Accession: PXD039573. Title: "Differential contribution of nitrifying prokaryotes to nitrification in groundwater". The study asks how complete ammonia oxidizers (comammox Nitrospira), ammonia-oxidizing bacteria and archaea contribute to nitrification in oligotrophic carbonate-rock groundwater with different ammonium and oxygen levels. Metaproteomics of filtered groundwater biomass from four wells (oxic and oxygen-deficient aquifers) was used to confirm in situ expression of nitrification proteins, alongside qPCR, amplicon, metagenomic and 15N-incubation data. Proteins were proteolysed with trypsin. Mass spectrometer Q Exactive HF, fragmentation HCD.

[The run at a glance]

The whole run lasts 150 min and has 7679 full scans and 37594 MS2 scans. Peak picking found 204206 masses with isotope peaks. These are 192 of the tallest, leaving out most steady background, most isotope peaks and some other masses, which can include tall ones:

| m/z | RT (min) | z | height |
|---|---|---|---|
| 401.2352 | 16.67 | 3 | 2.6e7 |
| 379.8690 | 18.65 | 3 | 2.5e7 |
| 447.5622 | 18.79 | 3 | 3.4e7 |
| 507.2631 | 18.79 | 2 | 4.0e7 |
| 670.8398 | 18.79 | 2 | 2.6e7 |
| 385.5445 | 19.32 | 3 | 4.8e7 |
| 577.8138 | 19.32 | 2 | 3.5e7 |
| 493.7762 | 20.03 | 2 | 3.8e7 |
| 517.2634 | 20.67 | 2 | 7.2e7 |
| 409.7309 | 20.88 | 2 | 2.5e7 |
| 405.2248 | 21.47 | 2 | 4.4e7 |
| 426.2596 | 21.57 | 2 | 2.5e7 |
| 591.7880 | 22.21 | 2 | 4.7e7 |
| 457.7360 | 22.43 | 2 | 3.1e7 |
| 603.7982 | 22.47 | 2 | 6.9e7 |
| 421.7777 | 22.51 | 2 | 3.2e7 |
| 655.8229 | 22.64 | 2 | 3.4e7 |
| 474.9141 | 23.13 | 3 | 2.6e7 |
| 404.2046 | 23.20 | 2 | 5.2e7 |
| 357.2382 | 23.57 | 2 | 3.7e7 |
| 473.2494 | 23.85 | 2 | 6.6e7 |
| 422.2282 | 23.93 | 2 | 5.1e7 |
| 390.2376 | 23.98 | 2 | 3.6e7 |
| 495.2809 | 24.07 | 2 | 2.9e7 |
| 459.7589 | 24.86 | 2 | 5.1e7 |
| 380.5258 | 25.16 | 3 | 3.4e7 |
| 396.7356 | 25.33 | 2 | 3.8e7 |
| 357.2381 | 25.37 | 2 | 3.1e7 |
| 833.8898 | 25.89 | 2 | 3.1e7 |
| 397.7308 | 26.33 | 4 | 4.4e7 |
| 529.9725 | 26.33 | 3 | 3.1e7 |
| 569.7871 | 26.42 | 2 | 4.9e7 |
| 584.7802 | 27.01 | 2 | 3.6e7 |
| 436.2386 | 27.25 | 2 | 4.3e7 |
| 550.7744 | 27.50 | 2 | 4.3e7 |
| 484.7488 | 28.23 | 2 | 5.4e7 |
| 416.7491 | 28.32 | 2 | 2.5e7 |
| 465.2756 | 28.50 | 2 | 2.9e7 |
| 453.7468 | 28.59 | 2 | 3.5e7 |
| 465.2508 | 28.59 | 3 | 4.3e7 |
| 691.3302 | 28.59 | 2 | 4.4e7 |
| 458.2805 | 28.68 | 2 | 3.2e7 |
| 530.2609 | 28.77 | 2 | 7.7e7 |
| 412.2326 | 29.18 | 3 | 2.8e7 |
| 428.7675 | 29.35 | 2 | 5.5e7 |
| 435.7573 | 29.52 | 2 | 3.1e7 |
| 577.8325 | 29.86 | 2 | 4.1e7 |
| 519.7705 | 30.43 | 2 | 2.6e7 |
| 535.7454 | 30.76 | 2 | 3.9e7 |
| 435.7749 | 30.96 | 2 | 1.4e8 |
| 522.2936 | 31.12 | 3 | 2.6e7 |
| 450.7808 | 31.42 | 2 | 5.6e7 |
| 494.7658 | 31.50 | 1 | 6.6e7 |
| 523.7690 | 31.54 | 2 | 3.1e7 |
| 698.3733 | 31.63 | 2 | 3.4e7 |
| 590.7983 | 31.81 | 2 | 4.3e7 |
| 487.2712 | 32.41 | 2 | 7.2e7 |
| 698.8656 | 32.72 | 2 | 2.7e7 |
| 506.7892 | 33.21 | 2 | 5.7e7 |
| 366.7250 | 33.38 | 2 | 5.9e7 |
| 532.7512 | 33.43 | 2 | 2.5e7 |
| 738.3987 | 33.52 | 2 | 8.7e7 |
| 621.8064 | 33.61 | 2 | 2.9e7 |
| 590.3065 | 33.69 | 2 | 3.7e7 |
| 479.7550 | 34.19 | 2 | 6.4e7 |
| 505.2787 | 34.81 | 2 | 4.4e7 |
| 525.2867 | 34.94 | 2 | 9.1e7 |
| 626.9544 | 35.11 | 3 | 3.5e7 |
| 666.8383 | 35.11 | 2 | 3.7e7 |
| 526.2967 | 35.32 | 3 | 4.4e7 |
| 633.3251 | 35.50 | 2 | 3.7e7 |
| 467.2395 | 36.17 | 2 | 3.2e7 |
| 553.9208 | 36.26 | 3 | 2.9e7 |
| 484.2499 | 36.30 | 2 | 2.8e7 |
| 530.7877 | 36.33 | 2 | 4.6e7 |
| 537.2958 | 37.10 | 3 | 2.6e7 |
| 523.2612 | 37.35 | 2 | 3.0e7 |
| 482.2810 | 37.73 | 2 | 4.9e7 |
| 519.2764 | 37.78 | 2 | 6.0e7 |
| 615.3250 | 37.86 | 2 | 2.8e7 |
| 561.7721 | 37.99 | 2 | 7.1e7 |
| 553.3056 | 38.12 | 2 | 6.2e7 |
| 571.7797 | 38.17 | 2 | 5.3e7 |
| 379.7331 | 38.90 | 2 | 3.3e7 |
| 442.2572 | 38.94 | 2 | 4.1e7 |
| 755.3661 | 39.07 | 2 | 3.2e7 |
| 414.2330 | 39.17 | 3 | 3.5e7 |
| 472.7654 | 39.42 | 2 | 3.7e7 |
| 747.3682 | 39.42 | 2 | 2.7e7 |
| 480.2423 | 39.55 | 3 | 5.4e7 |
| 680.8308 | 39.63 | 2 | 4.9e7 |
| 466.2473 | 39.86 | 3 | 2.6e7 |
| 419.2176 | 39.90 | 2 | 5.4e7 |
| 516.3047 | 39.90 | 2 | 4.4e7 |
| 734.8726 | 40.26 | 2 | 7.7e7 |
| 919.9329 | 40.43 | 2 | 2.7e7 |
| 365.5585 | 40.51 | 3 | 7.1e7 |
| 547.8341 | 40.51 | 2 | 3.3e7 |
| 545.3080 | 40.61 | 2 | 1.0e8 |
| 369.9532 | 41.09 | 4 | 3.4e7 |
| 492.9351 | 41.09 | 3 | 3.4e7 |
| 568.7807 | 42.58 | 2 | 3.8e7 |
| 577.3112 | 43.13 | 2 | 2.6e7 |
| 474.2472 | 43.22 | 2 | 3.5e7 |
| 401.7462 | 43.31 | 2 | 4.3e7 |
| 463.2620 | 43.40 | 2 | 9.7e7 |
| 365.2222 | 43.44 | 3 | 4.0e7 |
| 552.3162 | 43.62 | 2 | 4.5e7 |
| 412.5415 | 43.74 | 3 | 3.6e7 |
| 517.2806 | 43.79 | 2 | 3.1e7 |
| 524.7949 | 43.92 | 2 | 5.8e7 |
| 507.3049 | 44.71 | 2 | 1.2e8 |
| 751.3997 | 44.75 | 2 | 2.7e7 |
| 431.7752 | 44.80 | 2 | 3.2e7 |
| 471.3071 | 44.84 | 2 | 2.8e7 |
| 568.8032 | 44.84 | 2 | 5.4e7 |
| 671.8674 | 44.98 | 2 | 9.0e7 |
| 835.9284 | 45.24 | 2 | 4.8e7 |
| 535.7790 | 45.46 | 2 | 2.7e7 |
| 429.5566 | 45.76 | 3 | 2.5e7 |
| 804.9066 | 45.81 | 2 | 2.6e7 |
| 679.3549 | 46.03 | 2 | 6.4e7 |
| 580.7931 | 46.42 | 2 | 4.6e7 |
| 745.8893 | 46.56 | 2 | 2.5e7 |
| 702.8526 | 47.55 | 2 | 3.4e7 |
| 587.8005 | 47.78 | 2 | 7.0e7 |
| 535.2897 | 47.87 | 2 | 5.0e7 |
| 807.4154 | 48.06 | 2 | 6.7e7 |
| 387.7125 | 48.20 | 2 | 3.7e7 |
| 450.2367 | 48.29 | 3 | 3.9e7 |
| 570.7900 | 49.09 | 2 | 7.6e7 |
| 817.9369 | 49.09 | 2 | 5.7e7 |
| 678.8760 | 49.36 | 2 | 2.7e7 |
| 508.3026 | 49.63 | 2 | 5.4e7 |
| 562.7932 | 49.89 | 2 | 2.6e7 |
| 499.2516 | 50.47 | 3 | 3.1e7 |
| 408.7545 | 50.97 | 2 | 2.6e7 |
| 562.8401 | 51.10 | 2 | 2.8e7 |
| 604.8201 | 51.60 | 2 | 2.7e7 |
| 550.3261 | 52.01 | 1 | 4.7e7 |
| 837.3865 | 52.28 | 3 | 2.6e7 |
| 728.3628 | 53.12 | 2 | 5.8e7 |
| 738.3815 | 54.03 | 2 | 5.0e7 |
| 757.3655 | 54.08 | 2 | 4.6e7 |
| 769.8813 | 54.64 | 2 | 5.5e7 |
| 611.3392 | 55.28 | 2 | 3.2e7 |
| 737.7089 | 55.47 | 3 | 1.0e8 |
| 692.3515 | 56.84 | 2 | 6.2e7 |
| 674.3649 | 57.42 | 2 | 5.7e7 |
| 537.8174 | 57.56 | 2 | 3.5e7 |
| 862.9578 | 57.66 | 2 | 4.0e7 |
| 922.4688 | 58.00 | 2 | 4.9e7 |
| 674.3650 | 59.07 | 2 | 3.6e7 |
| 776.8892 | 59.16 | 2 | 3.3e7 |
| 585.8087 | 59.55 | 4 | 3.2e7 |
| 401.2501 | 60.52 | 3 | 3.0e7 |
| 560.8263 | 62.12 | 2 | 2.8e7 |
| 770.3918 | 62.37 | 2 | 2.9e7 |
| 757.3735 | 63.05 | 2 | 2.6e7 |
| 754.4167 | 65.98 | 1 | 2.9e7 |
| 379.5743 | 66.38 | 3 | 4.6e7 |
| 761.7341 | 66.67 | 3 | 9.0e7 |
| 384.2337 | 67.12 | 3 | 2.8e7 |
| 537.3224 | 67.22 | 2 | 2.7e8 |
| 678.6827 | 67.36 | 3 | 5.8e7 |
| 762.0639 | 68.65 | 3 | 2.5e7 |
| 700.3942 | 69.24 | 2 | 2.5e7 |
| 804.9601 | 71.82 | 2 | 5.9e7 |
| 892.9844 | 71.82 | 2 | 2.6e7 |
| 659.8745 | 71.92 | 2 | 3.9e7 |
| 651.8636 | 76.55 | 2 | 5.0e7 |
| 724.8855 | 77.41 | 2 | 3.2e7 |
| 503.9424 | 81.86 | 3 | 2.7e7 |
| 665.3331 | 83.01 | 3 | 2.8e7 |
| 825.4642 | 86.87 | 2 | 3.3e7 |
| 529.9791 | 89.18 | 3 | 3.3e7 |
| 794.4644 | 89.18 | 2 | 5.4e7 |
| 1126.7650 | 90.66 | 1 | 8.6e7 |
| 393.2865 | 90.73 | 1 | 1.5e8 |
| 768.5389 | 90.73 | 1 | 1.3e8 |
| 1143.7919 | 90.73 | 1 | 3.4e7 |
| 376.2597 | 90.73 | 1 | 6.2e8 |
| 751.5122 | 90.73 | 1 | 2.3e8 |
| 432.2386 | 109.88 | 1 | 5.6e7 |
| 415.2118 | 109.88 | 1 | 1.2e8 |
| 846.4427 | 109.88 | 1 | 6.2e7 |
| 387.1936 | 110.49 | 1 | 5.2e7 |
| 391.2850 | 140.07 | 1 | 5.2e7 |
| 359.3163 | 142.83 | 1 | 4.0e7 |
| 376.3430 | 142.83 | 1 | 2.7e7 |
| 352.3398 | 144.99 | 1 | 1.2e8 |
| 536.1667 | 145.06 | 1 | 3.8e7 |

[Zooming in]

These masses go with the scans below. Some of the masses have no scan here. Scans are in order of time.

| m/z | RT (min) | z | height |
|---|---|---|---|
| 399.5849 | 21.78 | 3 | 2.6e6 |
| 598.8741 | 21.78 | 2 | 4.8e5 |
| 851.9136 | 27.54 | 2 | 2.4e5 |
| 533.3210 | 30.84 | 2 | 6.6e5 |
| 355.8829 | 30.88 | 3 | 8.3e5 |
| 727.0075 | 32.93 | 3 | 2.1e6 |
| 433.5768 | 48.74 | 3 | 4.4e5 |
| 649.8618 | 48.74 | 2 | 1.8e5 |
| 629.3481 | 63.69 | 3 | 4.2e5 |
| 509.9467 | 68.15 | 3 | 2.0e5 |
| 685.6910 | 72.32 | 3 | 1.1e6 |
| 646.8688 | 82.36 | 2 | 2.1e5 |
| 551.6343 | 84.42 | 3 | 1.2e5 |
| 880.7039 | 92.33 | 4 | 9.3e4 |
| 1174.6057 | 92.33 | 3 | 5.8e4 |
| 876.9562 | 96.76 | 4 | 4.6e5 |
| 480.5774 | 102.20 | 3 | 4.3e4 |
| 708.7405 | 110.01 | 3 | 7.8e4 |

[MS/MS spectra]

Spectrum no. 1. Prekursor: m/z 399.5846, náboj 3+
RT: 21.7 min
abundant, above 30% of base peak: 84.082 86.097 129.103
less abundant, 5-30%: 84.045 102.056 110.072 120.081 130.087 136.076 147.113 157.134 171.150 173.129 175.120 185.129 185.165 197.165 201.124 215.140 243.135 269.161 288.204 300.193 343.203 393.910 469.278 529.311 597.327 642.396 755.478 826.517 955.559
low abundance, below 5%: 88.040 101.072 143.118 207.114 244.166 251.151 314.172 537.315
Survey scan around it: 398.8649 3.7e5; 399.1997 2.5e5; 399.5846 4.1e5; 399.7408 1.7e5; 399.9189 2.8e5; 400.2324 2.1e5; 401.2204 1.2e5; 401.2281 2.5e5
Peptide: KIEAIIRPEK
Confidence in the match: 0.99
Peak assignments: y1 = 147.113, y4 = 529.311, y5 = 642.396, y6 = 755.478, y7 = 826.517, y8 = 955.559, y1-H2O = 129.103, y1-NH3 = 130.087, y8-H2O^2+ = 469.278, precursor-NH3^3+ = 393.910, int(IEA) = 314.172, imm(E-H2O) = 84.045, imm(K-NH3) = 84.082, imm(L/I) = 86.097, imm(E) = 102.056

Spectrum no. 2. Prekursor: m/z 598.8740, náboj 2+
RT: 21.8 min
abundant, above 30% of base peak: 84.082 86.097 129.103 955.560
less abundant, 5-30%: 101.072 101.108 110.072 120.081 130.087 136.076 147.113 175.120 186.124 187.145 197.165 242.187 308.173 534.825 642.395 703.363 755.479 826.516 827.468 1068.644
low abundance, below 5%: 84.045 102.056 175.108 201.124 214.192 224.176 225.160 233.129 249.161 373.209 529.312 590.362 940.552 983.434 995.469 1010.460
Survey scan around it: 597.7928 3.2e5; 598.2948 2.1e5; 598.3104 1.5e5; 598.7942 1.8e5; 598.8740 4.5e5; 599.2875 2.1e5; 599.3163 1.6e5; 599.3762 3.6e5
Same neutral mass as scan 1, at another charge and at about the same time. Recurring here: scan 1's y1, y4, y5, y6, y7 and y8.
Peptide: KIEAIIRPEK
Confidence in the match: 0.99
Peak assignments: y1 = 147.113, y3 = 373.209, y4 = 529.312, y5 = 642.395, y6 = 755.479, y7 = 826.516, y8 = 955.560, y9 = 1068.644, y9^2+ = 534.825, b2 = 242.187, y1-H2O = 129.103, y1-NH3 = 130.087, b2-H2O = 224.176, b2-NH3 = 225.160, a1 = 101.108, a2 = 214.192, precursor-NH3^2+ = 590.362, imm(E-H2O) = 84.045, imm(K-NH3) = 84.082, imm(L/I) = 86.097, imm(E) = 102.056

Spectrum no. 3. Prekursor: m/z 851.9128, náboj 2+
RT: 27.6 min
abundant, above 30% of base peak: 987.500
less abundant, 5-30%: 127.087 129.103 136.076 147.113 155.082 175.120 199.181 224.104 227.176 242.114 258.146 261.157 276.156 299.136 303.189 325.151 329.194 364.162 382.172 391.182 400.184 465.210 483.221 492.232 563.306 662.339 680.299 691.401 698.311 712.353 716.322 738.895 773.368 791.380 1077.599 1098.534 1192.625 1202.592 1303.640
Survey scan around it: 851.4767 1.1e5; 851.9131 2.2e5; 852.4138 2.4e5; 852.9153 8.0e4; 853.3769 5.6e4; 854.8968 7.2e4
Peptide: GPSGTTSQPVEGLTDEK
Confidence in the match: 0.99
Peak assignments: y1 = 147.113, y2 = 276.156, y3 = 391.182, y4 = 492.232, y6 = 662.339, y7 = 791.380, y9 = 987.500, y11 = 1202.592, y12 = 1303.640, b2 = 155.082, b3 = 242.114, b4 = 299.136, b5 = 400.184, b8 = 716.322, y1-H2O = 129.103, y2-H2O = 258.146, y7-H2O = 773.368, y10-NH3 = 1098.534, b3-H2O = 224.104, b5-H2O = 382.172, b6-H2O = 483.221, b8-H2O = 698.311, a2 = 127.087

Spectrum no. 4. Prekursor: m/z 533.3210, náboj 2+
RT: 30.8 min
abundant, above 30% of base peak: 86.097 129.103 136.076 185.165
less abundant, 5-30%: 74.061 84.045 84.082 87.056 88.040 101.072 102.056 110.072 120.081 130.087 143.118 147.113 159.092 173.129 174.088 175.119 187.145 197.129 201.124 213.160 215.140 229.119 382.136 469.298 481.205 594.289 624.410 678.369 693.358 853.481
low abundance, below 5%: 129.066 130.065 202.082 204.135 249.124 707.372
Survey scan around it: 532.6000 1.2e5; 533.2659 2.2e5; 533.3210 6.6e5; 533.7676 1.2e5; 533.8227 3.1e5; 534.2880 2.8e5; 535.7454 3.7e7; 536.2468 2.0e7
Peptide: LVDEHVLIK
Confidence in the match: 0.98
Peak assignments: y1 = 147.113, y7 = 853.481, b2 = 213.160, b5 = 594.289, b6 = 693.358, y1-H2O = 129.103, y1-NH3 = 130.087, a2 = 185.165, int(DEH) = 382.136, int(VDEH) = 481.205, imm(E-H2O) = 84.045, imm(K-NH3) = 84.082, imm(L/I) = 86.097, imm(D) = 88.040, imm(E) = 102.056, imm(H) = 110.072

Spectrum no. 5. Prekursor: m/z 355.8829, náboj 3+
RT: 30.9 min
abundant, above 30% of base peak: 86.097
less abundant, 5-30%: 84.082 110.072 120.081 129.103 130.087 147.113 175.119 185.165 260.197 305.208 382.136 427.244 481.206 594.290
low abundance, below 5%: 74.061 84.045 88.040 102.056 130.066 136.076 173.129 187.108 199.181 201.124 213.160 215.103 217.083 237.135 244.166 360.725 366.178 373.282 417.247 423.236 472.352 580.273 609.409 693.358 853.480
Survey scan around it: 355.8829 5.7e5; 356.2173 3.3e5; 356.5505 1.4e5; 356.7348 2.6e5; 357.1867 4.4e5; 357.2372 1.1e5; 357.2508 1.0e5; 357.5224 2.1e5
Same neutral mass as scan 4, in a different charge state and at about the same time. Recurring here: that scan's b2, b5, b6, y1 and y7.
Peptide: LVDEHVLIK
Confidence in the match: 0.99
Peak assignments: y1 = 147.113, y1^2+ = 74.061, y2 = 260.197, y3 = 373.282, y4 = 472.352, y5 = 609.409, y5^2+ = 305.208, y7 = 853.480, y7^2+ = 427.244, b2 = 213.160, b5 = 594.290, b6 = 693.358, y1-H2O = 129.103, y1-NH3 = 130.087, y6-H2O^2+ = 360.725, a2 = 185.165, int(VD-CO) = 187.108, int(VD) = 215.103, int(HV) = 237.135, int(EHV) = 366.178, int(DEH) = 382.136, int(VDEH) = 481.206, imm(E-H2O) = 84.045, imm(K-NH3) = 84.082, imm(L/I) = 86.097, imm(D) = 88.040, imm(E) = 102.056, imm(H) = 110.072

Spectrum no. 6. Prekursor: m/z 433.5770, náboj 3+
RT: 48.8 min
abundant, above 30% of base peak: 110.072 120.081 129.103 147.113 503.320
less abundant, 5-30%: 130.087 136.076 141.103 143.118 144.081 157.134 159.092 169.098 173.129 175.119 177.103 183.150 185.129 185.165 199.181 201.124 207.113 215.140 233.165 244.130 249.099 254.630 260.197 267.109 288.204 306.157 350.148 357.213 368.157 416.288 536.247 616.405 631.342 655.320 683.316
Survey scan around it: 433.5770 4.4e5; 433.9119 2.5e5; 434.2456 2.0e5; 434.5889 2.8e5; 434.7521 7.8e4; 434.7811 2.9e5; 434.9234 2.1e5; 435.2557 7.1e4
Peptide: TEHPAFLSGVLK
Confidence in the match: 0.99
Peak assignments: y1 = 147.113, y2 = 260.197, y4 = 416.288, y5 = 503.320, y6 = 616.405, b3 = 368.157, b5 = 536.247, b6 = 683.316, y1-H2O = 129.103, y1-NH3 = 130.087, b3-H2O = 350.148, a6 = 655.320, int(PA-CO) = 141.103, int(PA) = 169.098, int(LS-CO) = 173.129, int(LS) = 201.124, int(SGV) = 244.130, int(EH-H2O) = 249.099, int(EH) = 267.109, int(HPA) = 306.157, int(LSGV) = 357.213, imm(H) = 110.072, imm(F) = 120.081

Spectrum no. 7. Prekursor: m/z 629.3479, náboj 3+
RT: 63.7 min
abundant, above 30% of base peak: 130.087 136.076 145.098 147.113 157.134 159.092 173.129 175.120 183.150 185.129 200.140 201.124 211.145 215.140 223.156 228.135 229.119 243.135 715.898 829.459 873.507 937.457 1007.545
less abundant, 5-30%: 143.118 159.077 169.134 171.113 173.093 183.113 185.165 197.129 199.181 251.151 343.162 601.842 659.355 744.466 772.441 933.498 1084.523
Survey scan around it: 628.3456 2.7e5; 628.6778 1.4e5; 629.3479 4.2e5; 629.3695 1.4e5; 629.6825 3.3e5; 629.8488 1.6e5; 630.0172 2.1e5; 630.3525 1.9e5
Peptide: VENLLDNSKETIELLR
Confidence in the match: 0.99
Peak assignments: y1 = 175.120, y6 = 744.466, y7 = 873.507, y10^2+ = 601.842, y11^2+ = 659.355, y12^2+ = 715.898, y13^2+ = 772.441, y14^2+ = 829.459, b2 = 229.119, b3 = 343.162, a2 = 201.124

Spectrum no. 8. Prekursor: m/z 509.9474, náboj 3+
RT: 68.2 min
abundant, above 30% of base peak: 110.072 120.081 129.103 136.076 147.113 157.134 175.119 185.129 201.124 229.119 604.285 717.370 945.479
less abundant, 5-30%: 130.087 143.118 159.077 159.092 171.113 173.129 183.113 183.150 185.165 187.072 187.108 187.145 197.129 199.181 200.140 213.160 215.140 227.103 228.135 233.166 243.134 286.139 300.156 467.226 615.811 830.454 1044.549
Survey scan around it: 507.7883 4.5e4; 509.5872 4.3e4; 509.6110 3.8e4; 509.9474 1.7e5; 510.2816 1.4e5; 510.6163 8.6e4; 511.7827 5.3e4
Peptide: ALLDAVDILHYER
Confidence in the match: 0.99
Peak assignments: y1 = 175.119, y3 = 467.226, y4 = 604.285, y5 = 717.370, y6 = 830.454, y7 = 945.479, y8 = 1044.549, y10^2+ = 615.811, b2 = 185.129, a2 = 157.134, int(DAV) = 286.139, int(LDA) = 300.156, imm(H) = 110.072, imm(Y) = 136.076

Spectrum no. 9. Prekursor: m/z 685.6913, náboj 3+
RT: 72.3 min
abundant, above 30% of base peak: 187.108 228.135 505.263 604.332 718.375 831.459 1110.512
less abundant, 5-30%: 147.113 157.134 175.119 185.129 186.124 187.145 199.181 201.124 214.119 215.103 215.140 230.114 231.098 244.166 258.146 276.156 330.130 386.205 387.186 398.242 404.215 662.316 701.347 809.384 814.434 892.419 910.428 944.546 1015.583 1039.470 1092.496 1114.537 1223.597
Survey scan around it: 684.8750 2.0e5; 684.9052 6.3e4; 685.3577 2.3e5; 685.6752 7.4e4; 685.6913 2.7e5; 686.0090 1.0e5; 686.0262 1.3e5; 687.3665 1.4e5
Peptide: FKGEEAFTEAILNVTQEK as its M+1 isotope
Confidence in the match: 0.99
Peak assignments: y1 = 147.113, y2 = 276.156, y3 = 404.215, y4 = 505.263, y5 = 604.332, y6 = 718.375, y7 = 831.459, y8 = 944.546, y9 = 1015.583, b6 = 662.316, b7 = 809.384, b8 = 910.428, b9 = 1039.470, b10 = 1110.512, b11 = 1223.597, y2-H2O = 258.146, y3-H2O = 386.205, y3-NH3 = 387.186, y6-NH3 = 701.347, y7-NH3 = 814.434, b8-H2O = 892.419, b10-H2O = 1092.496, int(AI-CO) = 157.134, int(AI) = 185.129, int(KG) = 186.124, int(VT) = 201.124, int(NV) = 214.119, int(LN) = 228.135, int(TQ) = 230.114, int(TE) = 231.098, int(EEA) = 330.130

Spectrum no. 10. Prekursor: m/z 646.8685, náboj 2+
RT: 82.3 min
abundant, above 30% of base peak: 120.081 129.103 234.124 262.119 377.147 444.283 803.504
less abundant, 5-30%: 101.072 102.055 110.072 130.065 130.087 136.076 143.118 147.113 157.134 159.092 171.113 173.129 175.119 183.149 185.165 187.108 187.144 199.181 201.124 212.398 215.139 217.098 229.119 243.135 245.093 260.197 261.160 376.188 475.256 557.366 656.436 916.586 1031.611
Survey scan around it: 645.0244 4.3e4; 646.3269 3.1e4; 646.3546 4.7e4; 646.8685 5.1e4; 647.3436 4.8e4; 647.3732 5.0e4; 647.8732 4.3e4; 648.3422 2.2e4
Peptide: NFDIFVLPSLK
Confidence in the match: 0.99
Peak assignments: y1 = 147.113, y2 = 260.197, y4 = 444.283, y5 = 557.366, y6 = 656.436, y7 = 803.504, y8 = 916.586, y9 = 1031.611, b2 = 262.119, b3 = 377.147, y1-H2O = 129.103, y1-NH3 = 130.087, b2-NH3 = 245.093, a2 = 234.124, int(SL-CO) = 173.129, int(SL) = 201.124, int(DI) = 229.119, int(IF) = 261.160, int(FDI) = 376.188, int(DIFV) = 475.256, imm(F) = 120.081

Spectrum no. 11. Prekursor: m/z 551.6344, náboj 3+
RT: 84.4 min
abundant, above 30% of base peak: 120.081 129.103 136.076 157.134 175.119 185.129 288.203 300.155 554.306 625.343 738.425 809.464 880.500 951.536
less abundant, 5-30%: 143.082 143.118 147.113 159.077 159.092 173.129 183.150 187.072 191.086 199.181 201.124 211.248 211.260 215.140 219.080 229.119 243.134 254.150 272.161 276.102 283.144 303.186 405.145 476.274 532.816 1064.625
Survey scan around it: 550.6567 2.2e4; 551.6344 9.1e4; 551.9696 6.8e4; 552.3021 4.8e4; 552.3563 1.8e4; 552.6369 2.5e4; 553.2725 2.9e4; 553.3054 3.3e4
Peptide: LASMGELAAAIAHEIR
Confidence in the match: 0.99
Peak assignments: y1 = 175.119, y2 = 288.203, y4 = 554.306, y5 = 625.343, y6 = 738.425, y7 = 809.464, y8 = 880.500, y9 = 951.536, y9^2+ = 476.274, y10 = 1064.625, y10^2+ = 532.816, b2 = 185.129, b3 = 272.161, b3-H2O = 254.150, a2 = 157.134, int(AA) = 143.082, int(AS) = 159.077, int(GE) = 187.072, int(SM-CO) = 191.086, int(EL-CO) = 215.140, int(SM) = 219.080, int(EL) = 243.134, int(SMG) = 276.102, int(GEL) = 300.155, int(SMGE) = 405.145

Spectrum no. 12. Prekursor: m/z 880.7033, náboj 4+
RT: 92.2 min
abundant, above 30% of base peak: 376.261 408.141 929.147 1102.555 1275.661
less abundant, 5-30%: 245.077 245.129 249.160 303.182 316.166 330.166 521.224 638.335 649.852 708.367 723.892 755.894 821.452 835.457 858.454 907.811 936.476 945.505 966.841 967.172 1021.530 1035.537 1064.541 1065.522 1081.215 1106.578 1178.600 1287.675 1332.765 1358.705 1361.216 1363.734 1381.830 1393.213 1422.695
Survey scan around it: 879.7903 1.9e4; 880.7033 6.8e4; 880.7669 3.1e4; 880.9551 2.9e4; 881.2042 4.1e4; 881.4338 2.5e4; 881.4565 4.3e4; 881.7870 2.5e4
Peptide: TLDEYIPDPVRPTDQPFLM(+15.99)PIEDIFSIEGR
Confidence in the match: 0.85
Not ruled out: something unlisted, 0.15
Peak assignments: y6 = 708.367, y7 = 821.452, y8 = 936.476, y9 = 1065.522, y10 = 1178.600, y11 = 1275.661, y11^2+ = 638.335, y12 = 1422.695, y22^3+ = 858.454, y24^2+ = 1393.213, y24^3+ = 929.147, y25^3+ = 966.841, y28^3+ = 1102.555, b3 = 330.166, y12-CH4SO = 1358.705, int(DE) = 245.077, int(PF) = 245.129, int(DEY) = 408.141, int(LDEY) = 521.224, y25^3+ 13C = 967.172

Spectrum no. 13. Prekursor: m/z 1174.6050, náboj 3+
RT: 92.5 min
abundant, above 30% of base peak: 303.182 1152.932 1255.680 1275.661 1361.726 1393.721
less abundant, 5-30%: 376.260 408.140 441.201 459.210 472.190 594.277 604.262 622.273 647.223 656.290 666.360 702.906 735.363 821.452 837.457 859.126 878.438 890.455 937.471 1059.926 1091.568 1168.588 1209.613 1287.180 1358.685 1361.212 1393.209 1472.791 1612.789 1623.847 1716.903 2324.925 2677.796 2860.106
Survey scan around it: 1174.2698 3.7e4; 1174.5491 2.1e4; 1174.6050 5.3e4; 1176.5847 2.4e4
Peptide: TLDEYIPDPVRPTDQPFLM(+15.99)PIEDIFSIEGR as its M+2 isotope
Confidence in the match: 0.90
Peak assignments: y7 = 821.452, y11 = 1275.661, y15^2+ = 890.455, y24^2+ = 1393.209, b4 = 459.210, b5 = 622.273, b6 = 735.363, b14 = 1612.789, b4-H2O = 441.201, b5-H2O = 604.262, a5 = 594.277, int(DEY) = 408.140, int(PVRPTD) = 666.360, y24^2+ 13C = 1393.721

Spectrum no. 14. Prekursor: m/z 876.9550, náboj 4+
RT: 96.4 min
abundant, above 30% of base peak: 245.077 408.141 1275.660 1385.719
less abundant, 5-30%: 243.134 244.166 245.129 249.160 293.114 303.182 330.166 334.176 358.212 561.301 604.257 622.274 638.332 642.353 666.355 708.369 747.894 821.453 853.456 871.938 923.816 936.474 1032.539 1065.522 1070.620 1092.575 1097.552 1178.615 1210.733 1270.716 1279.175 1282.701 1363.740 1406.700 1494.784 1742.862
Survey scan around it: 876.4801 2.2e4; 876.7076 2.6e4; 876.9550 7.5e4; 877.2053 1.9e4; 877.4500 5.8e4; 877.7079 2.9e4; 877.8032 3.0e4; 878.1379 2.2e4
Peptide: TLDEYIPDPVRPTDQPFLMPIEDIFSIEGR as its M+1 isotope
Confidence in the match: 0.90
Peak assignments: y5 = 561.301, y6 = 708.369, y7 = 821.453, y8 = 936.474, y9 = 1065.522, y10 = 1178.615, y11 = 1275.660, y11^2+ = 638.332, y12 = 1406.700, b3 = 330.166, b5 = 622.274, b5-H2O = 604.257, int(IE) = 243.134, int(DE) = 245.077, int(PF) = 245.129, int(EY) = 293.114, int(PFL) = 358.212, int(DEY) = 408.141, int(PVRPTD) = 666.355

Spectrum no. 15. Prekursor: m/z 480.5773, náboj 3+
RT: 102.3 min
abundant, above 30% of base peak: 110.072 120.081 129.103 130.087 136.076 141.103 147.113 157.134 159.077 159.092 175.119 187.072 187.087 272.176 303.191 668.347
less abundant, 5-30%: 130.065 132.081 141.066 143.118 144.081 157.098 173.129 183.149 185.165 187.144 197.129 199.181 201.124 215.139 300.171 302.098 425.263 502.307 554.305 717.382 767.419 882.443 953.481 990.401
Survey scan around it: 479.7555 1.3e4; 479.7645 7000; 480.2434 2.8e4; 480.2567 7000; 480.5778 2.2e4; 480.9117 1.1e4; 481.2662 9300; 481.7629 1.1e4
Peptide: none found

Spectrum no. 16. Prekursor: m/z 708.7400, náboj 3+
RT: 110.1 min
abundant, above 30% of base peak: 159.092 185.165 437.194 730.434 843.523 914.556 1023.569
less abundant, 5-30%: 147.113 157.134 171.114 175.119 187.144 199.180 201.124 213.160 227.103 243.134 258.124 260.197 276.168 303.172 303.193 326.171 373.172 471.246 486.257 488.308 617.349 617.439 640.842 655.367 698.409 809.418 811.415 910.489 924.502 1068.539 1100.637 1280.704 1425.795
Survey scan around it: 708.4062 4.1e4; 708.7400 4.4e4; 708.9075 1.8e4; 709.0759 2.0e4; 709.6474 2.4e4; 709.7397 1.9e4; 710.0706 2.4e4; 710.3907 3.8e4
Peptide: LVDEKIPEVWAILEEVIK as its M+1 isotope
Confidence in the match: 0.99
Peak assignments: y1 = 147.113, y2 = 260.197, y4 = 488.308, y5 = 617.349, y6 = 730.434, y7 = 843.523, y8 = 914.556, y9 = 1100.637, y12 = 1425.795, b2 = 213.160, b6 = 698.409, b8 = 924.502, b9 = 1023.569, b11^2+ = 640.842, a2 = 185.165, int(PE) = 227.103, int(LE) = 243.134, int(WA) = 258.124, int(PEV) = 326.171, int(DEK) = 373.172, int(LEEV) = 471.246, int(DEKI) = 486.257, imm(W) = 159.092

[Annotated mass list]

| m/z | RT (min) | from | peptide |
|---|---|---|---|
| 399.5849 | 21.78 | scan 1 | KIEAIIRPEK |
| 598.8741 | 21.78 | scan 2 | KIEAIIRPEK |
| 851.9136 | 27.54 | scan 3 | GPSGTTSQPVEGLTDEK |
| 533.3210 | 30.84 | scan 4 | LVDEHVLIK |
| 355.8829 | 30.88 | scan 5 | LVDEHVLIK |
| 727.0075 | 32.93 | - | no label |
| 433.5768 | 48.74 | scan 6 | TEHPAFLSGVLK |
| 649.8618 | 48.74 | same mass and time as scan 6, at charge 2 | TEHPAFLSGVLK |
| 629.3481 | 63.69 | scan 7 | VENLLDNSKETIELLR |
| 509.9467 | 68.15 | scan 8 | ALLDAVDILHYER |
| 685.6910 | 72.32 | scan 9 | FKGEEAFTEAILNVTQEK as its M+1 isotope |
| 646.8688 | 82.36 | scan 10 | NFDIFVLPSLK |
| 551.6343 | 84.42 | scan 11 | LASMGELAAAIAHEIR |
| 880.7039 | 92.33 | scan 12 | TLDEYIPDPVRPTDQPFLM(+15.99)PIEDIFSIEGR |
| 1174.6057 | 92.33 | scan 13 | TLDEYIPDPVRPTDQPFLM(+15.99)PIEDIFSIEGR as its M+2 isotope |
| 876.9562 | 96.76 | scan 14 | TLDEYIPDPVRPTDQPFLMPIEDIFSIEGR as its M+1 isotope |
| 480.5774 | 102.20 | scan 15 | no label |
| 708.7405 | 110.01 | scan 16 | LVDEKIPEVWAILEEVIK as its M+1 isotope |